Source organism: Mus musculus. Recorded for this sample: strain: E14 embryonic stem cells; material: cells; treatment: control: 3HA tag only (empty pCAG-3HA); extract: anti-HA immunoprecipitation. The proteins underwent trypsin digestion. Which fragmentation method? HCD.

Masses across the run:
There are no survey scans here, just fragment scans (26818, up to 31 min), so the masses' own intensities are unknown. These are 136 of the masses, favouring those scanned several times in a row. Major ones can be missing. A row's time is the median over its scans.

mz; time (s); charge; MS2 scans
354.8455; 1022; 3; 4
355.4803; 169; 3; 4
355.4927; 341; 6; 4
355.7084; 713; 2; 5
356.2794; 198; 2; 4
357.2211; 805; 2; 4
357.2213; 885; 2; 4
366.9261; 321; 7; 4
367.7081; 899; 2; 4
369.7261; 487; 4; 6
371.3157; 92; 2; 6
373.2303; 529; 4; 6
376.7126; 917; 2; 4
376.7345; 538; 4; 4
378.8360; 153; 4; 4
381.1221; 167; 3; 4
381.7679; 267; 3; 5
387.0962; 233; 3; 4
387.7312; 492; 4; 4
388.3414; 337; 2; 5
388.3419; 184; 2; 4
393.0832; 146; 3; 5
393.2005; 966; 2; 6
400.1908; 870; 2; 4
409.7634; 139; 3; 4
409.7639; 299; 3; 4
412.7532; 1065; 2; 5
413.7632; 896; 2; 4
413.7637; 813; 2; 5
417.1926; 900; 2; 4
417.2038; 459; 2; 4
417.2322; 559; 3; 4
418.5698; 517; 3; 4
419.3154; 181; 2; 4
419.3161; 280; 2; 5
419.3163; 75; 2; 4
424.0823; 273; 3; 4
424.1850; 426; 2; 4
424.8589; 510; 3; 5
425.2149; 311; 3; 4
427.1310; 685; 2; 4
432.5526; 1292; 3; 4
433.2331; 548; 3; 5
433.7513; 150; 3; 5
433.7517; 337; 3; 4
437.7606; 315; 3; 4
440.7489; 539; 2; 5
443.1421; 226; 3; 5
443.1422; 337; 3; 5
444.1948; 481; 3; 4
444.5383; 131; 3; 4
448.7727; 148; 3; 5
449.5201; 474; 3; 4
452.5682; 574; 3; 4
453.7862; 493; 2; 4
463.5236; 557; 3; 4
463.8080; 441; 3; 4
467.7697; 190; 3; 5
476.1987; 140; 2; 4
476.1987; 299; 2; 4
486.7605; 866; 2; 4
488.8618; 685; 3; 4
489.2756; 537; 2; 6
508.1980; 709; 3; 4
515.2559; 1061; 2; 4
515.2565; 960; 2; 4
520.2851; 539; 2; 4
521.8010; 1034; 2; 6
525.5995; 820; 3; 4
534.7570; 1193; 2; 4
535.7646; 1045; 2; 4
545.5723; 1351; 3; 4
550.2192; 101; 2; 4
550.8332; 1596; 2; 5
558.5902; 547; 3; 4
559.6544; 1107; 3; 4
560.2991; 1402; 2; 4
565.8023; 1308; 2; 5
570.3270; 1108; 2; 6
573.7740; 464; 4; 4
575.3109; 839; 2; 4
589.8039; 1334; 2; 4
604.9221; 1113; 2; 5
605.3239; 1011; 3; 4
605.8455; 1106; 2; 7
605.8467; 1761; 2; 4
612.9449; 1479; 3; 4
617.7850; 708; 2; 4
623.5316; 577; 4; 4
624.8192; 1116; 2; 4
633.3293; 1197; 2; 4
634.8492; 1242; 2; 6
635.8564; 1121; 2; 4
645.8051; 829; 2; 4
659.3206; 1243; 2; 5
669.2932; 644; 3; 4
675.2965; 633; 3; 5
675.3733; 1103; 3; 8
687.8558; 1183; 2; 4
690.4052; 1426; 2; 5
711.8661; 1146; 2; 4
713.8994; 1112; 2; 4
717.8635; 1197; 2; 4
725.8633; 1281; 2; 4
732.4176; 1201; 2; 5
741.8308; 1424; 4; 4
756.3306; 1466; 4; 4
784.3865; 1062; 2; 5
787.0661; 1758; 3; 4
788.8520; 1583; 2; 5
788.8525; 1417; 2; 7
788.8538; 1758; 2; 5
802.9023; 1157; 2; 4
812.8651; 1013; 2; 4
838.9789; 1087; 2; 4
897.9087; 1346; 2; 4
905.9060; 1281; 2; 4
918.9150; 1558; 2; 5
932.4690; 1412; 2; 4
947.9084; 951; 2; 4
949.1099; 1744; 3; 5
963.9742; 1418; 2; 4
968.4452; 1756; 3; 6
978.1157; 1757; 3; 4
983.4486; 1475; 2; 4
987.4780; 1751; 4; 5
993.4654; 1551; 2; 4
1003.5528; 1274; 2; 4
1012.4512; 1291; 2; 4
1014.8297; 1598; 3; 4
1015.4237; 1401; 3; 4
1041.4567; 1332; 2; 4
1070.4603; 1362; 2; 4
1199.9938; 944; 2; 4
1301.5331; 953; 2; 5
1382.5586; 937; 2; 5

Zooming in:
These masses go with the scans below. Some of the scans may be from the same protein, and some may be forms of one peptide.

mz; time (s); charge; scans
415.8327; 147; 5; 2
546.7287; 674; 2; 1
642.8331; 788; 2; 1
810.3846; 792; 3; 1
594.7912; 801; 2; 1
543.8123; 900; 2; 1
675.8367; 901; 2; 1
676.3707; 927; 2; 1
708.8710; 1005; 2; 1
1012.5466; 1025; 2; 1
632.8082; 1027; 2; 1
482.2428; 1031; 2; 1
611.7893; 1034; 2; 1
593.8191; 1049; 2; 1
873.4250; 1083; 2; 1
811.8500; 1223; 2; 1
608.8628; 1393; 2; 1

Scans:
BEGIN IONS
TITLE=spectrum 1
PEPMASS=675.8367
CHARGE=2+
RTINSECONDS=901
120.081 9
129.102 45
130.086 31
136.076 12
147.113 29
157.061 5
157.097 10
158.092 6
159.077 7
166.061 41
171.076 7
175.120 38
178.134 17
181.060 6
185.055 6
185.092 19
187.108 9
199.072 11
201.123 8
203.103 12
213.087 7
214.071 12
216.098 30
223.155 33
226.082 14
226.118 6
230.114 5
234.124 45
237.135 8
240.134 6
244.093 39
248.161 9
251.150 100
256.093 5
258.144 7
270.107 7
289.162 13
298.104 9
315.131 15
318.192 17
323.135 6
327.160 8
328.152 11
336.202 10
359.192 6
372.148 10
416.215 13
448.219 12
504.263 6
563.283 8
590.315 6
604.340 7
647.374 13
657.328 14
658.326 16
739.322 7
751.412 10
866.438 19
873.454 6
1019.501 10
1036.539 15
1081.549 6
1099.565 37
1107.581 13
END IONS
Top hit: NEAGIDFTNNKK [near certain]
Peak annotations: [(120.081, "F immonium"), (129.102, "y1-H2O"), (130.086, "y1-NH3"), (147.113, "y1"), (216.098, "a2"), (226.082, "b2-H2O"), (244.093, "b2"), (298.104, "b3-NH3"), (315.131, "b3"), (372.148, "b4"), (604.340, "y5"), (751.412, "y6"), (866.438, "y7"), (1036.539, "y9"), (1107.581, "y10")]

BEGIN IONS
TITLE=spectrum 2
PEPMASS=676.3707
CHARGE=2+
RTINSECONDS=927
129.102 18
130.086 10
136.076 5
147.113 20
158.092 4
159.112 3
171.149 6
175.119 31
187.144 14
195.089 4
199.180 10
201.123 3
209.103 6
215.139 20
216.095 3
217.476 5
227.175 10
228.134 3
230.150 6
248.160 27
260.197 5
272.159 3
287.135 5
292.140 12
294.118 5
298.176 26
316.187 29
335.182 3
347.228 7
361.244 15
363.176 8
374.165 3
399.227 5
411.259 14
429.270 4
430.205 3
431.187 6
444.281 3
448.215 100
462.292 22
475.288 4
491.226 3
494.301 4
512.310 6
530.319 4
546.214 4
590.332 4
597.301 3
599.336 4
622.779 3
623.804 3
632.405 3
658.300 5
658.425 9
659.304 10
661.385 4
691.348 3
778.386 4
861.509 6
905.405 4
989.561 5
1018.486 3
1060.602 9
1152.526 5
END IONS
Top hit: PGHAQSLSVQSIK [near certain]
Peak annotations: [(129.102, "y1-H2O"), (130.086, "y1-NH3"), (147.113, "y1"), (260.197, "y2"), (292.140, "b3"), (335.182, "a4"), (347.228, "y3"), (363.176, "b4"), (475.288, "y4"), (590.332, "y11-H2O++"), (599.336, "y11++"), (661.385, "y6"), (691.348, "b7"), (778.386, "b8"), (861.509, "y8"), (989.561, "y9"), (1060.602, "y10")]

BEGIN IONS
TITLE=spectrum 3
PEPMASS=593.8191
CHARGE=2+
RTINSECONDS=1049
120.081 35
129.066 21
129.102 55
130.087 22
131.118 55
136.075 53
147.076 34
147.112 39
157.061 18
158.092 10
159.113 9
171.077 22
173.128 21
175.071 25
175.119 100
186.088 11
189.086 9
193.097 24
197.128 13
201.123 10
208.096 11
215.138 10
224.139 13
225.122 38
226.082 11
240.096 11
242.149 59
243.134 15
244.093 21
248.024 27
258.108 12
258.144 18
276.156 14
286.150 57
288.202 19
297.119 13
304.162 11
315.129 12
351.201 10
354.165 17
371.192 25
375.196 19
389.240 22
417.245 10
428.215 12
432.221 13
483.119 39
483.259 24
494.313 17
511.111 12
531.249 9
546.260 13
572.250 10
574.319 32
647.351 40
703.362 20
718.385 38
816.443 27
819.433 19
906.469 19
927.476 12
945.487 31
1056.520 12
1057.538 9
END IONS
Top hit: IQELEGQLEK [near certain]
Peak annotations: [(129.102, "y1-H2O"), (130.087, "y1-NH3"), (147.112, "y1"), (224.139, "b2-H2O"), (225.122, "b2-NH3"), (242.149, "b2"), (258.144, "y2-H2O"), (276.156, "y2"), (297.119, "internal EGQ-H2O"), (315.129, "internal EGQ"), (354.165, "b3-NH3"), (371.192, "b3"), (389.240, "y3"), (428.215, "internal LEGQ"), (574.319, "y5"), (703.362, "y6"), (816.443, "y7"), (927.476, "y8-H2O"), (945.487, "y8"), (1056.520, "y9-NH3")]

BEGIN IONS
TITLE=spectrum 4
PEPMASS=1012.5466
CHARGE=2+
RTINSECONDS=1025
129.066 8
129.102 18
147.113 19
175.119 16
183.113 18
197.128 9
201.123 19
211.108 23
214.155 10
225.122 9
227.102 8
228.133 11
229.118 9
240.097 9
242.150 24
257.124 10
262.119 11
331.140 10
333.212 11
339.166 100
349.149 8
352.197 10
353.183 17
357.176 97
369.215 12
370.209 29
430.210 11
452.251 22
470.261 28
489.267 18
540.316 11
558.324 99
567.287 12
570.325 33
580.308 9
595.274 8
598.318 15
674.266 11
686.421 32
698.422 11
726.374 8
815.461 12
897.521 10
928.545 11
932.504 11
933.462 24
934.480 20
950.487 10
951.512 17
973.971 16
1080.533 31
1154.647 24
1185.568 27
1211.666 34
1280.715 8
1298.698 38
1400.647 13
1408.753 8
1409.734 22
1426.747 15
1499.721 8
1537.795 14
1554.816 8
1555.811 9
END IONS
Top hit: EVQLQQSGPELEKPGASVK [very likely]
Peak annotations: [(129.066, "internal GA"), (129.102, "y1-H2O"), (147.113, "y1"), (201.123, "a2"), (211.108, "b2-H2O"), (214.155, "internal QL-CO"), (227.102, "internal PE"), (228.133, "internal VQ"), (229.118, "b2"), (242.150, "internal QL"), (257.124, "internal QQ"), (333.212, "y3"), (339.166, "b3-H2O"), (357.176, "b3"), (370.209, "internal QLQ"), (452.251, "b4-H2O"), (470.261, "b4"), (540.316, "y6-H2O"), (558.324, "y6"), (570.325, "a5"), (580.308, "b5-H2O"), (598.318, "b5"), (686.421, "y7"), (726.374, "b6"), (815.461, "y8"), (928.545, "y9"), (1154.647, "y11"), (1211.666, "y12"), (1298.698, "y13"), (1408.753, "y14-H2O"), (1409.734, "y14-NH3"), (1426.747, "y14"), (1537.795, "y15-NH3"), (1554.816, "y15"), (1555.811, "y15 isotope")]

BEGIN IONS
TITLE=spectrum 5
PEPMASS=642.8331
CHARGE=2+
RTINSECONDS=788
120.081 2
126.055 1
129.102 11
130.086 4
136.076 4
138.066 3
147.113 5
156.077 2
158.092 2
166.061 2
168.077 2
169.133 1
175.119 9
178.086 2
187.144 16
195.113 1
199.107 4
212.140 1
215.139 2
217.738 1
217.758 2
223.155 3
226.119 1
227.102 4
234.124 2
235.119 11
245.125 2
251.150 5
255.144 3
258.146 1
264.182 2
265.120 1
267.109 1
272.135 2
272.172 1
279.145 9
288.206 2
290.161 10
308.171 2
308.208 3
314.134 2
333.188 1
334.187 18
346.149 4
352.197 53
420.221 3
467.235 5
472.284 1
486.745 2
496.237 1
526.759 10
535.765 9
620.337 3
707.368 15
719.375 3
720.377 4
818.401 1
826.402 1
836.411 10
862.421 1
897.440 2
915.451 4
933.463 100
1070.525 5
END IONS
Top hit: TIHPESSISASR [near certain]
Peak annotations: [(158.092, "y1-NH3"), (175.119, "y1"), (187.144, "a2"), (199.107, "internal PE-CO"), (215.139, "b2"), (223.155, "internal IH-CO"), (227.102, "internal PE"), (235.119, "internal HP"), (245.125, "y2-NH3"), (251.150, "internal IH"), (314.134, "internal PES"), (333.188, "y3"), (334.187, "b3-H2O"), (352.197, "b3"), (420.221, "y4"), (467.235, "y9++"), (526.759, "y10-H2O++"), (535.765, "y10++"), (620.337, "y6"), (707.368, "y7"), (818.401, "y8-H2O"), (836.411, "y8"), (915.451, "y9-H2O"), (933.463, "y9"), (1070.525, "y10")]

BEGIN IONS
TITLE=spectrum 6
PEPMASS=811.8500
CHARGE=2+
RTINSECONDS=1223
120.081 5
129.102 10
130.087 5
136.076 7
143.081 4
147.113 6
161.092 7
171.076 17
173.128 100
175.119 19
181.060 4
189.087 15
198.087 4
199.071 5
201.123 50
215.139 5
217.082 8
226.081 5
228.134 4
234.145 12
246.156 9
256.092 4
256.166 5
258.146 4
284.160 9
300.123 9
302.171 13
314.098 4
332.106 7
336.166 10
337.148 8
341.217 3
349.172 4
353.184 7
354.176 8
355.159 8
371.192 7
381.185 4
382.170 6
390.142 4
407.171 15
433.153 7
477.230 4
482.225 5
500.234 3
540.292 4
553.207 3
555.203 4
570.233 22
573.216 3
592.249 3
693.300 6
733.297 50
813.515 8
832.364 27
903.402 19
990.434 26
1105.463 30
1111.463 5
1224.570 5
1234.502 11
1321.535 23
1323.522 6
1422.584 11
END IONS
Top hit: SLTSEDSAVYYC[+58.0055]AR [very likely]
Peak annotations: [(136.076, "Y immonium"), (161.092, "internal TS-CO"), (171.076, "internal TS-H2O"), (173.128, "a2"), (175.119, "y1"), (189.087, "internal TS"), (199.071, "internal SE-H2O"), (201.123, "b2"), (215.139, "internal LT"), (217.082, "internal SE"), (246.156, "y2"), (258.146, "internal SAV"), (284.160, "b3-H2O"), (302.171, "b3"), (314.098, "internal SED-H2O"), (332.106, "internal SED"), (371.192, "b4-H2O"), (390.142, "y3-NH3"), (407.171, "y3"), (433.153, "internal TSED"), (500.234, "b5-H2O"), (553.207, "y4-NH3"), (570.233, "y4"), (733.297, "y5"), (832.364, "y6"), (903.402, "y7"), (990.434, "y8"), (1105.463, "y9"), (1234.502, "y10"), (1321.535, "y11"), (1422.584, "y12")]

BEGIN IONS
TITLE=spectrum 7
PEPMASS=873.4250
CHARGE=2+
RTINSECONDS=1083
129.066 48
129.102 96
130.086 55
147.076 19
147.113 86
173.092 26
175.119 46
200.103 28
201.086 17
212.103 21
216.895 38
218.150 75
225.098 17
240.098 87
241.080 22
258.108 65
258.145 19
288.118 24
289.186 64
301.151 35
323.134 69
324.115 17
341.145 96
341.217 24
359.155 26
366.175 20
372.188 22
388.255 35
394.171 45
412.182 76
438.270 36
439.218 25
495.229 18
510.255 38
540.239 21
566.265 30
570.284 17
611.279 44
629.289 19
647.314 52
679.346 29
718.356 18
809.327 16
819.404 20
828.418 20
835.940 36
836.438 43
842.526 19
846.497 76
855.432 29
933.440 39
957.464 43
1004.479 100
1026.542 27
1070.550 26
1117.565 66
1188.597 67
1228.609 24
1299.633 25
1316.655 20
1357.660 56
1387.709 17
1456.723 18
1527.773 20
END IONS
Top hit: EQTAQAIANTAHAYEK [near certain]
Peak annotations: [(129.102, "y1-H2O"), (130.086, "y1-NH3"), (147.113, "y1"), (173.092, "internal TA"), (200.103, "internal AQ"), (240.098, "b2-H2O"), (241.080, "b2-NH3"), (258.108, "b2"), (258.145, "y2-H2O"), (301.151, "internal QTA"), (341.145, "b3-H2O"), (359.155, "b3"), (372.188, "internal TAQA"), (412.182, "b4-H2O"), (439.218, "y3"), (510.255, "y4"), (540.239, "b5-H2O"), (611.279, "b6-H2O"), (629.289, "b6"), (647.314, "y5"), (718.356, "y6"), (819.404, "y7"), (933.440, "y8"), (1004.479, "y9"), (1117.565, "y10"), (1188.597, "y11"), (1299.633, "y12-NH3"), (1316.655, "y12"), (1387.709, "y13")]

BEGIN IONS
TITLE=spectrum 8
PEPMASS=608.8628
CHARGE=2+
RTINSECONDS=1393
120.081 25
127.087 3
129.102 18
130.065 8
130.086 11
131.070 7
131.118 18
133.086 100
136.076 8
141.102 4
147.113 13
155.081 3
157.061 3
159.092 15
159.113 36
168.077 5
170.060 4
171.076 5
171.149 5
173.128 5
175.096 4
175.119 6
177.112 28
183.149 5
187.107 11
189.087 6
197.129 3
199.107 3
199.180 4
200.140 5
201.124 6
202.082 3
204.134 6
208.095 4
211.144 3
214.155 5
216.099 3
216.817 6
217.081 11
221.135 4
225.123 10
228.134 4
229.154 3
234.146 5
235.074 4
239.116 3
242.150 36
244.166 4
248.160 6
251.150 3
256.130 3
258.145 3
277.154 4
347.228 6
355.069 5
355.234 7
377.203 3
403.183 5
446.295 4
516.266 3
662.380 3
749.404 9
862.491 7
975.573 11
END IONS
Top hit: LQLLSSEVVTK [near certain]
Peak annotations: [(129.102, "y1-H2O"), (130.086, "y1-NH3"), (147.113, "y1"), (214.155, "a2"), (225.123, "b2-NH3"), (242.150, "b2"), (248.160, "y2"), (347.228, "y3"), (355.234, "b3"), (403.183, "internal SSEV"), (446.295, "y4"), (749.404, "y7"), (862.491, "y8"), (975.573, "y9")]

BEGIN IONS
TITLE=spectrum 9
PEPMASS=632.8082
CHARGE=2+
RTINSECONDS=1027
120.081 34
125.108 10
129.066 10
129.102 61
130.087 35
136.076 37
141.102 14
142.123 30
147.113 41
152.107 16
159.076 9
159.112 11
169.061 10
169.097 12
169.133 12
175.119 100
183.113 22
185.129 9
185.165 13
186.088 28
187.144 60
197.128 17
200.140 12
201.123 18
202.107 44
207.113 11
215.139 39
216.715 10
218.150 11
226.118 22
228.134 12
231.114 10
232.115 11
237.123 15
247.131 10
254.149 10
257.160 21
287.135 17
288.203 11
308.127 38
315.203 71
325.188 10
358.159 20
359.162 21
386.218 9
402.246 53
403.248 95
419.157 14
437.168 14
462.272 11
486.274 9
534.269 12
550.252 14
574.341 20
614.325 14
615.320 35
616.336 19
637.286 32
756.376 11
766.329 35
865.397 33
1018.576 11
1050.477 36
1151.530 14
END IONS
Top hit: LTGQVESLEC[+58.0055]K [very likely]
Peak annotations: [(129.102, "y1-H2O"), (130.087, "y1-NH3"), (147.113, "y1"), (187.144, "a2"), (197.128, "b2-H2O"), (215.139, "b2"), (254.149, "b3-H2O"), (287.135, "internal TGQ"), (308.127, "y2"), (419.157, "y3-H2O"), (437.168, "y3"), (550.252, "y4"), (637.286, "y5"), (766.329, "y6"), (865.397, "y7"), (1050.477, "y9"), (1151.530, "y10")]

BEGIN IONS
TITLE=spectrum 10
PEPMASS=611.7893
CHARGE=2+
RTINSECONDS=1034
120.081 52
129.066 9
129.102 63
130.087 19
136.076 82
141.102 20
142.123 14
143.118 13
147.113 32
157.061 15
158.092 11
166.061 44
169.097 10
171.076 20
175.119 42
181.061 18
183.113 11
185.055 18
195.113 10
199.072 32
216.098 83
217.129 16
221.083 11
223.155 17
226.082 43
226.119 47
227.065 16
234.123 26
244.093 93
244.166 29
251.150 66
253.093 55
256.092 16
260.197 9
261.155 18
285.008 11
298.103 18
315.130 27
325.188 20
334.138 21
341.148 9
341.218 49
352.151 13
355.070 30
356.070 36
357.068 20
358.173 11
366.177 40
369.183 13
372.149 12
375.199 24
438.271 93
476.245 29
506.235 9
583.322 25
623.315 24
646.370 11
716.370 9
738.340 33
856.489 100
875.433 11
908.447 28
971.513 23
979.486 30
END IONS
Relative to scan 1, this peptide measures about 128.09 Da lighter. Shared peaks include that scan's b2, b3, b4 and y1. Moved by the same mass: that scan's y5 to 476.245 (y4 here), y6 to 623.315 (y5 here), y7 to 738.340 (y6 here), y9 to 908.447 (y8 here), y10 to 979.486 (y9 here).
Top hit: NEAGIDFTNNK [near certain]
Peak annotations: [(120.081, "F immonium"), (129.102, "y1-H2O"), (130.087, "y1-NH3"), (147.113, "y1"), (216.098, "a2"), (226.082, "b2-H2O"), (227.065, "b2-NH3"), (244.093, "b2"), (261.155, "y2"), (298.103, "b3-NH3"), (315.130, "b3"), (358.173, "y3-NH3"), (372.149, "b4"), (375.199, "y3"), (476.245, "y4"), (623.315, "y5"), (738.340, "y6"), (908.447, "y8"), (979.486, "y9")]

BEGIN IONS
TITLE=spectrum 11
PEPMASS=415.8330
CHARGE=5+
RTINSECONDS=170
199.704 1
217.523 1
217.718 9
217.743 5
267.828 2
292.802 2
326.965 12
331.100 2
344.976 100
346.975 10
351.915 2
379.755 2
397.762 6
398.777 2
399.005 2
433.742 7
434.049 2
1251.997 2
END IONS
Top hit: none found

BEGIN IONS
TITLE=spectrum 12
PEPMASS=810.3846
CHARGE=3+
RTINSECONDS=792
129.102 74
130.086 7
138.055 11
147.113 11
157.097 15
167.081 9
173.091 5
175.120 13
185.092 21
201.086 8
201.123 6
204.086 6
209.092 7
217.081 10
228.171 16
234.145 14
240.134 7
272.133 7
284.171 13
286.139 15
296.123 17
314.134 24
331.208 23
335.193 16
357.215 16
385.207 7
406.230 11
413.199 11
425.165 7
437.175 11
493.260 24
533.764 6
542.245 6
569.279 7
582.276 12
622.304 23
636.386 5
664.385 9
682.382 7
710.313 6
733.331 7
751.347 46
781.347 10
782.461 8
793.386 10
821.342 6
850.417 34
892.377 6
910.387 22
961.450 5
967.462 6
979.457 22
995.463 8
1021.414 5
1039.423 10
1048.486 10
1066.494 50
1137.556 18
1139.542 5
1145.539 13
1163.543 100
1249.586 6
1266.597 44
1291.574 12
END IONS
Top hit: VKEPSHDTTAAEPSEVEESATSK [near certain]
Peak annotations: [(129.102, "y1-H2O"), (130.086, "y1-NH3"), (147.113, "y1"), (157.097, "internal PS-CO"), (167.081, "internal PS-H2O"), (173.091, "internal TA"), (185.092, "internal PS"), (201.086, "internal AE"), (217.081, "internal DT"), (228.171, "b2"), (234.145, "y2"), (296.123, "internal EPS-H2O"), (314.134, "internal EPS"), (335.193, "y3"), (357.215, "b3"), (406.230, "y4"), (437.175, "internal PSHD"), (493.260, "y5"), (533.764, "b10++"), (542.245, "internal PSEVE"), (569.279, "b11++"), (582.276, "y11++"), (622.304, "y6"), (733.331, "y7-H2O"), (751.347, "y7"), (793.386, "b7"), (850.417, "y8"), (961.450, "y9-H2O"), (979.457, "y9"), (1066.494, "y10"), (1137.556, "b11"), (1145.539, "y11-H2O"), (1163.543, "y11"), (1266.597, "b12")]

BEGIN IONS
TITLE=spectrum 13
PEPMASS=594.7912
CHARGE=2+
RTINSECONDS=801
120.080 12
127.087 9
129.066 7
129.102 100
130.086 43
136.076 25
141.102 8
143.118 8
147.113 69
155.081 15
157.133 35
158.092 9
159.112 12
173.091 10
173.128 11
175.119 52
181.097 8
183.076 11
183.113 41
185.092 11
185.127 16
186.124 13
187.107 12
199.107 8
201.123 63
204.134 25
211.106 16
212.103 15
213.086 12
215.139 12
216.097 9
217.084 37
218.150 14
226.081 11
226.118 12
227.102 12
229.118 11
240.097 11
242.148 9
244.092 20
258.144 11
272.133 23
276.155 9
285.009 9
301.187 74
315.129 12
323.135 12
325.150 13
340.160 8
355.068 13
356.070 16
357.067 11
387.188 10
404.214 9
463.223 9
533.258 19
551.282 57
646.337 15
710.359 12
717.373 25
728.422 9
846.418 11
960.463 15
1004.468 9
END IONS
Top hit: EVNEALEQEK [near certain]
Peak annotations: [(129.102, "y1-H2O"), (130.086, "y1-NH3"), (147.113, "y1"), (201.123, "a2"), (211.106, "b2-H2O"), (229.118, "b2"), (258.144, "y2-H2O"), (276.155, "y2"), (315.129, "internal NEA"), (325.150, "b3-H2O"), (387.188, "y3-NH3"), (404.214, "y3"), (533.258, "y4"), (646.337, "y5"), (717.373, "y6"), (846.418, "y7"), (960.463, "y8")]

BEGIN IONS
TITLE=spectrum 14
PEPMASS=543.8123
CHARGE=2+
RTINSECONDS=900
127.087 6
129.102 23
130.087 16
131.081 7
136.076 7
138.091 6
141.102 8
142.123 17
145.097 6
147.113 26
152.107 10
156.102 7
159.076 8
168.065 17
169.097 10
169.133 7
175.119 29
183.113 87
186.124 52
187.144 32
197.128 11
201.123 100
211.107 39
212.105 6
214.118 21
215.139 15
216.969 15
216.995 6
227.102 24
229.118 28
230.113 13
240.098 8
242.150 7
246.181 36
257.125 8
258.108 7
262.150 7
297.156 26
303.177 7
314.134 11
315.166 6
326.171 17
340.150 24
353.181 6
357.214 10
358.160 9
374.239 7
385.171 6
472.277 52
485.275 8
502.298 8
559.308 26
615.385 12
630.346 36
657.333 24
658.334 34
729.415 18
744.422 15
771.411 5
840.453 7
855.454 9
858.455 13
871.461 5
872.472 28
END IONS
Top hit: LTQELQQVK [near certain]
Peak annotations: [(129.102, "y1-H2O"), (130.087, "y1-NH3"), (147.113, "y1"), (187.144, "a2"), (197.128, "b2-H2O"), (215.139, "b2"), (246.181, "y2"), (326.171, "b3-NH3"), (357.214, "y3-NH3"), (374.239, "y3"), (485.275, "y4-NH3"), (502.298, "y4"), (615.385, "y5"), (744.422, "y6"), (855.454, "y7-NH3")]
Probably co-isolated: EVEVASPEVK (2+), giving b2 229.118, b3 358.160, y4 472.277, y5 559.308, y6 630.346, y7 729.415, y8 858.455

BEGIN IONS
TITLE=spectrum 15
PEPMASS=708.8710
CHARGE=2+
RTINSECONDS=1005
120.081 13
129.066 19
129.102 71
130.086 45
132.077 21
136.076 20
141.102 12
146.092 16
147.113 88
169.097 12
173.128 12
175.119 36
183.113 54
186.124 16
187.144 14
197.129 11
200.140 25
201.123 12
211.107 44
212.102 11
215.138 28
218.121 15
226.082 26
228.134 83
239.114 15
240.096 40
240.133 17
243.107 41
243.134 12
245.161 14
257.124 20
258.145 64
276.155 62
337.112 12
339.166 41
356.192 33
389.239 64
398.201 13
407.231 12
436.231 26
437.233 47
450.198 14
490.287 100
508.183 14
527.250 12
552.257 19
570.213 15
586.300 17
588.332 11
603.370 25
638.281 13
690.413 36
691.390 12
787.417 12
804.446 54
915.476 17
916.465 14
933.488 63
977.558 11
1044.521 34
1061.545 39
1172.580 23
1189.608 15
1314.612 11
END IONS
Top hit: LNQQENSLTLEK [near certain]
Peak annotations: [(129.102, "y1-H2O"), (130.086, "y1-NH3"), (147.113, "y1"), (173.128, "internal SL-CO"), (183.113, "internal SL-H2O"), (187.144, "internal LT-CO"), (197.129, "internal LT-H2O"), (200.140, "a2"), (201.123, "internal SL"), (211.107, "b2-NH3"), (215.138, "internal LT"), (228.134, "b2"), (243.107, "internal NQ"), (243.134, "internal LE"), (257.124, "internal QQ"), (258.145, "y2-H2O"), (276.155, "y2"), (339.166, "b3-NH3"), (356.192, "b3"), (389.239, "y3"), (490.287, "y4"), (586.300, "y10-H2O++"), (603.370, "y5"), (787.417, "y7-NH3"), (804.446, "y7"), (915.476, "y8-H2O"), (916.465, "y8-NH3"), (933.488, "y8"), (1044.521, "y9-NH3"), (1061.545, "y9"), (1172.580, "y10-NH3"), (1189.608, "y10")]

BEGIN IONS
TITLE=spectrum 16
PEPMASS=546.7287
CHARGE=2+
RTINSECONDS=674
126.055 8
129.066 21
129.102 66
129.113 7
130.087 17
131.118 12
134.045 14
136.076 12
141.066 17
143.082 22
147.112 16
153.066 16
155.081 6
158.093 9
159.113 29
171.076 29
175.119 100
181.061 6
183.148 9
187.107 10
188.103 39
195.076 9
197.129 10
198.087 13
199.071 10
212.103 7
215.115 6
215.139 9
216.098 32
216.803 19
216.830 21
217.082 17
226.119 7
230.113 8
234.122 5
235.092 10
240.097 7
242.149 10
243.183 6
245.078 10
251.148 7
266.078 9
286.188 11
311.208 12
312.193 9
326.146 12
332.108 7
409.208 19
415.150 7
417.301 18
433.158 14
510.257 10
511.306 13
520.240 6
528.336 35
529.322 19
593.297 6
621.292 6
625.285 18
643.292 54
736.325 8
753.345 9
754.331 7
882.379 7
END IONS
Top hit: unassigned

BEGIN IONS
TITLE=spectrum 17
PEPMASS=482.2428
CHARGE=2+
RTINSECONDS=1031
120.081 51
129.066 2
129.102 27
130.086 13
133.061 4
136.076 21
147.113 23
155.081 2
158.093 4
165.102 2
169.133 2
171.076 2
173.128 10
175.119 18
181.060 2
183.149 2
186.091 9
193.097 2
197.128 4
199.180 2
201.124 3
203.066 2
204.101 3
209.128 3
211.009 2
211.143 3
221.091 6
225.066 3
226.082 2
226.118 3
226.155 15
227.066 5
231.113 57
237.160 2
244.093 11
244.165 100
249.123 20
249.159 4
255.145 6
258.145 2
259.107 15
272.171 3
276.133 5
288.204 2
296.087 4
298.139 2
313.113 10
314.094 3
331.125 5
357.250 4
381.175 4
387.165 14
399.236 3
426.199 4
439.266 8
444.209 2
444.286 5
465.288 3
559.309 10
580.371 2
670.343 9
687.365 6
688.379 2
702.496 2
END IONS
Top hit: EFQDSIPK [near certain]
Peak annotations: [(120.081, "F immonium"), (129.102, "y1-H2O"), (130.086, "y1-NH3"), (147.113, "y1"), (173.128, "internal SI-CO"), (183.149, "internal IP-CO"), (201.124, "internal SI"), (203.066, "internal DS"), (211.143, "internal IP"), (226.155, "y2-H2O"), (244.093, "internal QD"), (244.165, "y2"), (249.123, "a2"), (259.107, "b2-H2O"), (276.133, "internal FQ"), (313.113, "internal QDS-H2O"), (331.125, "internal QDS"), (357.250, "y3"), (387.165, "b3-H2O"), (444.209, "internal QDSI"), (444.286, "y4"), (559.309, "y5"), (670.343, "y6-NH3"), (687.365, "y6")]

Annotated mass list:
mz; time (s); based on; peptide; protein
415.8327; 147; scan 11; unknown; -
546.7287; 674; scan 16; unknown; -
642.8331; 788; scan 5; TIHPESSISASR; Poc5
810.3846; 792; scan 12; VKEPSHDTTAAEPSEVEESATSK; Usp28
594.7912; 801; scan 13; EVNEALEQEK; Cenpf
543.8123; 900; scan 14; LTQELQQVK; Cenpf
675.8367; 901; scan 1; NEAGIDFTNNKK; Poc5
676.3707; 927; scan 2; PGHAQSLSVQSIK; Poc5
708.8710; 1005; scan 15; LNQQENSLTLEK; Cenpf
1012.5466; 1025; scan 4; EVQLQQSGPELEKPGASVK; a variant or close relative of Igh
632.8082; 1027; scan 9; LTGQVESLEC[+58.0055]K; Cenpf
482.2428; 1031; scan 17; EFQDSIPK; Tubgcp3
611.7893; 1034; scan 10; NEAGIDFTNNK; Poc5
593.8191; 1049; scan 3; IQELEGQLEK; Cenpf
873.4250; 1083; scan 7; EQTAQAIANTAHAYEK; Usp28
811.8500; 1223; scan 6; SLTSEDSAVYYC[+58.0055]AR; Igh (or a close relative)
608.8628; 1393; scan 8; LQLLSSEVVTK; Cenpf

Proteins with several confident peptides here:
- Scans 1, 2, 5 and 10: 4 peptides of Centrosomal protein POC5 (Poc5, Q9DBS8). These scans cover residues 358-369, 526-537 and 543-555 of its 558 residues.
- Scans 3, 8, 9, 13, 14 and 15: 6 peptides of LEK1 (Cenpf, Q155P7). These scans cover residues 20-29, 414-422, 537-548, 720-741 and 987-996 of its 2997 residues.
- Scans 4 and 6: 2 peptides of Igh protein (Igh, Q6PJA7) or of its close relatives.
- Scans 7 and 12: 2 peptides of Ubiquitin carboxyl-terminal hydrolase 28 (Usp28, Q5I043). These scans cover residues 63-85 and 750-765 of its 1051 residues.